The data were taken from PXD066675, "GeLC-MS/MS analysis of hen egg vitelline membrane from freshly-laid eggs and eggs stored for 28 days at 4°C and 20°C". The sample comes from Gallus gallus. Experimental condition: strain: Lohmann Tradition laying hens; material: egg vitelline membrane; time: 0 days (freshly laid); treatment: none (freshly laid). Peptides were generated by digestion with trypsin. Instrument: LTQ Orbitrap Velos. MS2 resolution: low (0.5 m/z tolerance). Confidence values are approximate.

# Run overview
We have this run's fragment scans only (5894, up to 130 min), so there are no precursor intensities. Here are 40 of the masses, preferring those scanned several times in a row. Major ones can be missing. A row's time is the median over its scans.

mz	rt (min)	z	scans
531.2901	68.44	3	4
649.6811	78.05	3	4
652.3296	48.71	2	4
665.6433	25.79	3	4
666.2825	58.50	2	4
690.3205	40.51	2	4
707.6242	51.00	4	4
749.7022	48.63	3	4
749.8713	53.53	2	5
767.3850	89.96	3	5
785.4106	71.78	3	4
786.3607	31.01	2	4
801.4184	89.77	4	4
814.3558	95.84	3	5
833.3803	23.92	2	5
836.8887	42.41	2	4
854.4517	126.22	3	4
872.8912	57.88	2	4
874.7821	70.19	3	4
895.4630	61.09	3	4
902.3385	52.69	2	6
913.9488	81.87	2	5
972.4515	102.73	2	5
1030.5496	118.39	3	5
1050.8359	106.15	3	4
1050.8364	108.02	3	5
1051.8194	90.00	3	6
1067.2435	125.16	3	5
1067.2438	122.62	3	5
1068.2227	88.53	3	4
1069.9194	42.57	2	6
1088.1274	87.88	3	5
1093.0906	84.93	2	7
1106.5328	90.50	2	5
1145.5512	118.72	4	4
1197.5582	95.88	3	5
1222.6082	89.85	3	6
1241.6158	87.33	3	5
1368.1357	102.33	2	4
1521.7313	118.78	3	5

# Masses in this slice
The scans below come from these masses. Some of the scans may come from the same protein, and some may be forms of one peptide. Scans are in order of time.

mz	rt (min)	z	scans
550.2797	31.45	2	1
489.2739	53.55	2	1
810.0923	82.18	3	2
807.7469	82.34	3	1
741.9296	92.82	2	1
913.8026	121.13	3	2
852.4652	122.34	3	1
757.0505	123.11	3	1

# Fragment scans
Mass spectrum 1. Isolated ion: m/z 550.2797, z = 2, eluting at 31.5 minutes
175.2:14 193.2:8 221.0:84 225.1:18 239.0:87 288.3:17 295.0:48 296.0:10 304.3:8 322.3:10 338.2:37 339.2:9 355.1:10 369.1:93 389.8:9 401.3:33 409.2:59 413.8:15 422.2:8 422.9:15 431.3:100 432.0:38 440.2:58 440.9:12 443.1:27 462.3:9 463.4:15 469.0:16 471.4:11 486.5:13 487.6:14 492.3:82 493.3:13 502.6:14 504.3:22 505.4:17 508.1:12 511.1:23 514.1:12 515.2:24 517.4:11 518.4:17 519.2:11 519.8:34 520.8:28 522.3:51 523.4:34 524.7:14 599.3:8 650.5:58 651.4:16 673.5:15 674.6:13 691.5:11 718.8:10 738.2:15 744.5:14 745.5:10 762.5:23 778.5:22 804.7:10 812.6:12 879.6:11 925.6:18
Matched peaks: 175.2 is y1, 338.2 is y2, 409.2 is y3, 522.3 is y4, 650.5 is y5, 778.5 is y6, 389.8 is y6(2+), 879.6 is y7, 440.2 is y7(2+), 221.0 is b2, 322.3 is b3, 691.5 is b6, 762.5 is b7, 925.6 is b8, 304.3 is b3-H2O, 744.5 is b7-H2O, 193.2 is a2, 422.2 is a4, 651.4 is y5+i
Peptide: GYTQQLAYR
How sure: 98%
Protein: Complement C3 (A0A8V0X8L8)

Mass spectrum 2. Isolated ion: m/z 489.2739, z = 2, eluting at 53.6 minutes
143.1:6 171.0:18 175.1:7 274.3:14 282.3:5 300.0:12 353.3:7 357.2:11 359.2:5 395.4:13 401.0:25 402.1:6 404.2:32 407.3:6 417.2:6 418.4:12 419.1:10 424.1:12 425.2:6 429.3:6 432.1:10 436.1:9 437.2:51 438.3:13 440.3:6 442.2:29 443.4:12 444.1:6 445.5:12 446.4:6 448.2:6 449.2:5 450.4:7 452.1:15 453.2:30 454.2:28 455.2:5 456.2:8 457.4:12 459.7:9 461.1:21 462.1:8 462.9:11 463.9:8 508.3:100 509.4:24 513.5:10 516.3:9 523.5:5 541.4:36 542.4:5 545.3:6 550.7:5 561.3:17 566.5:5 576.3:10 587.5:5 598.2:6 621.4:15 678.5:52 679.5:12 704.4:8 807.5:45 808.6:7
Matched peaks: 175.1 is y1, 274.3 is y2, 437.2 is y3, 508.3 is y4, 621.4 is y5, 678.5 is y6, 807.5 is y7, 404.2 is y7(2+), 461.1 is y8(2+), 171.0 is b2, 300.0 is b3, 357.2 is b4, 541.4 is b6, 704.4 is b7, 282.3 is b3-H2O, 143.1 is a2, 438.3 is y3+i, 509.4 is y4+i, 542.4 is b6+i, 679.5 is y6+i, 808.6 is y7+i
Peptide: GIEGIAYVR
How sure: 99%
Protein: Complement C4A (Chido/Rodgers blood group) (C4A, A0A8V0XH43)

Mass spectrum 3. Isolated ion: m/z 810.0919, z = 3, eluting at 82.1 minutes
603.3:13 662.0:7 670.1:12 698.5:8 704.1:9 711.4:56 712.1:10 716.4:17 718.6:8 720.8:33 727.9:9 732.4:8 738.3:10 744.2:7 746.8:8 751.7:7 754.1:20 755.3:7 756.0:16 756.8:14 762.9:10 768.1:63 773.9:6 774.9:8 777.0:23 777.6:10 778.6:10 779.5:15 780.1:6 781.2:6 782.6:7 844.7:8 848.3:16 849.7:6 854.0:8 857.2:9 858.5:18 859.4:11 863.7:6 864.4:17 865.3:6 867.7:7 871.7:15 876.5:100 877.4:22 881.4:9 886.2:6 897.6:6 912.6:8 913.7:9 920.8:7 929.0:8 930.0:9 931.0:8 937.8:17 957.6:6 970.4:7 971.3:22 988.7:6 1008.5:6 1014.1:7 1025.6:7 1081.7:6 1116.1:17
Matched peaks: 603.3 is y5, 716.4 is y6, 876.5 is y7, 881.4 is y14(2+), 937.8 is y15(2+), 1081.7 is b10, 670.1 is b12(2+), 777.0 is b14(2+), 857.2 is b15(2+), 913.7 is b16(2+), 1014.1 is b18(2+), 858.5 is y7-H2O, 779.5 is b8-NH3, 711.4 is b13-H2O(2+), 768.1 is b14-H2O(2+), 720.8 is b13(2+) or y18(3+), 859.4 is y7-H2O+i, 877.4 is y7+i
Peptide: VVAEGVLQREEQTIC[+57.0215]INSNLR
How sure: 99%
Protein: Complement C4A (Chido/Rodgers blood group) (C4A, A0A8V0XH43)

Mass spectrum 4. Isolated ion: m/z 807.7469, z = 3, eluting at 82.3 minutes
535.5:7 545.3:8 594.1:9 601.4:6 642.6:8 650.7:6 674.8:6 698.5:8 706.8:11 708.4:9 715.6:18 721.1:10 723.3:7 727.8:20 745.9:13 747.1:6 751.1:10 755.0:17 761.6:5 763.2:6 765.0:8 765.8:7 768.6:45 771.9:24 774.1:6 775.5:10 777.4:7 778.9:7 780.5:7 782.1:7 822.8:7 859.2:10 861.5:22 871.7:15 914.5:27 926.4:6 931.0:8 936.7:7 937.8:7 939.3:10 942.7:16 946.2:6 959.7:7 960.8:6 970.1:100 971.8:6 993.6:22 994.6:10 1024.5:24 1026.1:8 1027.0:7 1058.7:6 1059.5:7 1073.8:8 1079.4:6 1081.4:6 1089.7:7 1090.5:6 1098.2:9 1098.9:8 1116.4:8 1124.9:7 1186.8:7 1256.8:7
Matched peaks: 545.3 is y4, 708.4 is y5, 993.6 is y8, 674.8 is y11(2+), 1098.2 is y18(2+), 698.5 is b6, 1186.8 is b10, 594.1 is b10(2+), 939.3 is b16(2+), 994.6 is y8+i
Peptide: ILSDRINFNLNQGNNYQEIR
How sure: 99%
Protein: Complement C4A (Chido/Rodgers blood group) (C4A, A0A8V0XH43)

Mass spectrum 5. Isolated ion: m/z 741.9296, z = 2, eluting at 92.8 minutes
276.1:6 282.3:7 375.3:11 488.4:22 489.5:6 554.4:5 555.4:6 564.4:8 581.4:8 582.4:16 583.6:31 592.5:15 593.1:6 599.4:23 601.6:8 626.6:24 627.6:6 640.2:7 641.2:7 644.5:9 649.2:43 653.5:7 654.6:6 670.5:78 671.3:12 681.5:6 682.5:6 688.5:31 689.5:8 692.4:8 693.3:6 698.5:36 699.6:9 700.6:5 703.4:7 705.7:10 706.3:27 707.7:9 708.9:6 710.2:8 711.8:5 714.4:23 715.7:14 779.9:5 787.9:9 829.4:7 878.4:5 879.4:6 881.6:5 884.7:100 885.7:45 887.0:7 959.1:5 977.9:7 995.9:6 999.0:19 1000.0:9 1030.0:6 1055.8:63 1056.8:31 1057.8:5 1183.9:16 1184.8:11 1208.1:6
Matched peaks: 375.3 is y3, 488.4 is y4, 601.6 is y5, 688.5 is y6, 787.9 is y7, 884.7 is y8, 999.0 is y9, 1055.8 is y10, 1183.9 is y11, 592.5 is y11(2+), 649.2 is y12(2+), 599.4 is b6, 282.3 is b3-H2O, 581.4 is b6-H2O, 582.4 is b6-NH3, 583.6 is y11-H2O(2+) or y5-H2O, 489.5 is y4+i, 689.5 is y6+i, 885.7 is y8+i, 1000.0 is y9+i, 1056.8 is y10+i, 1184.8 is y11+i
Peptide: VSIQGNPVSILVEK
How sure: 99%
Protein: Complement C3 (A0A8V0X8L8)

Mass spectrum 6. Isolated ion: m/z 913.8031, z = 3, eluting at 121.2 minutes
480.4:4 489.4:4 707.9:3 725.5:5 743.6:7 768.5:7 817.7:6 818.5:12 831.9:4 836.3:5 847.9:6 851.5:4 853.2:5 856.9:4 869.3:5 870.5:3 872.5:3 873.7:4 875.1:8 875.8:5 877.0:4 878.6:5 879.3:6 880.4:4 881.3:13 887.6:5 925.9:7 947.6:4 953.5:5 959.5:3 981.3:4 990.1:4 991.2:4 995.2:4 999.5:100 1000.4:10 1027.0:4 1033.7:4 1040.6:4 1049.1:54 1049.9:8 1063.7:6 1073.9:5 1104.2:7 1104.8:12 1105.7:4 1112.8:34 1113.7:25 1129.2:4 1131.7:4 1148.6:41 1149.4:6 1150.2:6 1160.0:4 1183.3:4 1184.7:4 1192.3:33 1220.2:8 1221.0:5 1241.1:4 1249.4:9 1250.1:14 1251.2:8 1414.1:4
Matched peaks: 489.4 is y4, 1033.7 is y9, 875.1 is y16(2+), 999.5 is y18(2+), 1112.8 is y20(2+), 1249.4 is y23(2+), 872.5 is b10-H2O
Peptide: GGGADSAQVFTDVGLAFLSDTIKSNLR
How sure: 90%
Protein: Complement C4A (Chido/Rodgers blood group) (C4A, A0A8V0XH43)

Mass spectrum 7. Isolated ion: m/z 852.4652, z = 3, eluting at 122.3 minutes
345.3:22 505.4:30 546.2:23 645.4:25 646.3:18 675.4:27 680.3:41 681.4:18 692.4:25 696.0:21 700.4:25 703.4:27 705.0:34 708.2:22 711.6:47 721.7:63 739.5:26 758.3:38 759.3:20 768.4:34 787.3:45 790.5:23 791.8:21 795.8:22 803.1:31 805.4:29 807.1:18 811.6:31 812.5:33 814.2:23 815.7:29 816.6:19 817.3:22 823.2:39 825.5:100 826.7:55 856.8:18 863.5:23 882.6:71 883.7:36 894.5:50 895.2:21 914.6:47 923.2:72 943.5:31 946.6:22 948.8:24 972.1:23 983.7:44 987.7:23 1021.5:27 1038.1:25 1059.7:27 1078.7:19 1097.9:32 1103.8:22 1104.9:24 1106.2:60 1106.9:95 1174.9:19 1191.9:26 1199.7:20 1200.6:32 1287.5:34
Matched peaks: 345.3 is y3, 711.6 is y7, 768.4 is y8, 825.5 is y9, 882.6 is y10, 983.7 is y11, 812.5 is b8, 1103.8 is b11, 787.3 is b16(2+), 894.5 is b19(2+), 923.2 is b20(2+), 1021.5 is b22(2+), 1106.2 is b24(2+), 1078.7 is y12-H2O, 721.7 is b15-H2O(2+), 883.7 is y10+i
Peptide: ALQAAEDLGYAALTALTGGGPVAVGIR
How sure: 90%
Protein: Apolipoprotein F (APOF, A0A8V1A3H7)

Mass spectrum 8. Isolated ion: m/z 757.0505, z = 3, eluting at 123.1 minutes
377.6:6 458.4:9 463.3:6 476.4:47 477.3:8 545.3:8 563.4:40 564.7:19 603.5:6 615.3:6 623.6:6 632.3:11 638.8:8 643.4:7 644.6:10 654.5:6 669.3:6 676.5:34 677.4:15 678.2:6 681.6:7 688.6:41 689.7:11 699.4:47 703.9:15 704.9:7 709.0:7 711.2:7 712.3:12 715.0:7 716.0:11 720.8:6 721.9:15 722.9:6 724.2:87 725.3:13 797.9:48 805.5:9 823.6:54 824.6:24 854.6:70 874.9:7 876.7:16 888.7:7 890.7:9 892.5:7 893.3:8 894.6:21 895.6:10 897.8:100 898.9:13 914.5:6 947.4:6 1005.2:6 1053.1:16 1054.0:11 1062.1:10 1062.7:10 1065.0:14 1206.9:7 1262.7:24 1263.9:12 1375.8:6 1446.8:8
Matched peaks: 476.4 is y4, 563.4 is y5, 676.5 is y6, 823.6 is y7, 894.6 is y8, 603.5 is b13(2+), 1262.7 is b14, 1375.8 is b15, 688.6 is b15(2+), 1446.8 is b16, 724.2 is b16(2+), 797.9 is b17(2+), 897.8 is b19(2+), 1062.1 is b22(2+), 458.4 is y4-H2O, 805.5 is y7-H2O, 876.7 is y8-H2O, 681.6 is y13-H2O(2+), 1005.2 is y19-H2O(2+), 715.0 is b16-H2O(2+), 888.7 is b19-H2O(2+), 1053.1 is b22-H2O(2+), 477.3 is y4+i, 677.4 is y6+i, 824.6 is y7+i, 895.6 is y8+i
Peptide: GGGADSAQVFTDVGLAFLSDTIK
How sure: 90%
Protein: Complement C4A (Chido/Rodgers blood group) (C4A, A0A8V0XH43)

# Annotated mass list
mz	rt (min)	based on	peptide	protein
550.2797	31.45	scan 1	GYTQQLAYR	Complement C3 (A0A8V0X8L8)
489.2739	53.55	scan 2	GIEGIAYVR	C4A
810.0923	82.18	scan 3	VVAEGVLQREEQTIC[+57.0215]INSNLR	C4A
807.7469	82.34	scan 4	ILSDRINFNLNQGNNYQEIR	C4A
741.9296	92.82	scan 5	VSIQGNPVSILVEK	Complement C3 (A0A8V0X8L8)
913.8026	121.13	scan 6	GGGADSAQVFTDVGLAFLSDTIKSNLR	C4A
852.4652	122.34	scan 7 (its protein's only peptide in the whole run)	ALQAAEDLGYAALTALTGGGPVAVGIR	APOF (rests on one peptide)
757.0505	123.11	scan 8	GGGADSAQVFTDVGLAFLSDTIK	C4A

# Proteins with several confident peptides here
- Scans 1 and 5: 2 peptides of Complement C3 (A0A8V0X8L8). These scans cover residues 1169-1182 and 1241-1249 of its 1850 residues.
- Scans 2, 3, 4, 6 and 8: 5 peptides of Complement C4A (Chido/Rodgers blood group) (C4A, A0A8V0XH43). These scans cover residues 64-83, 263-271, 623-649 and 921-941 of its 1687 residues.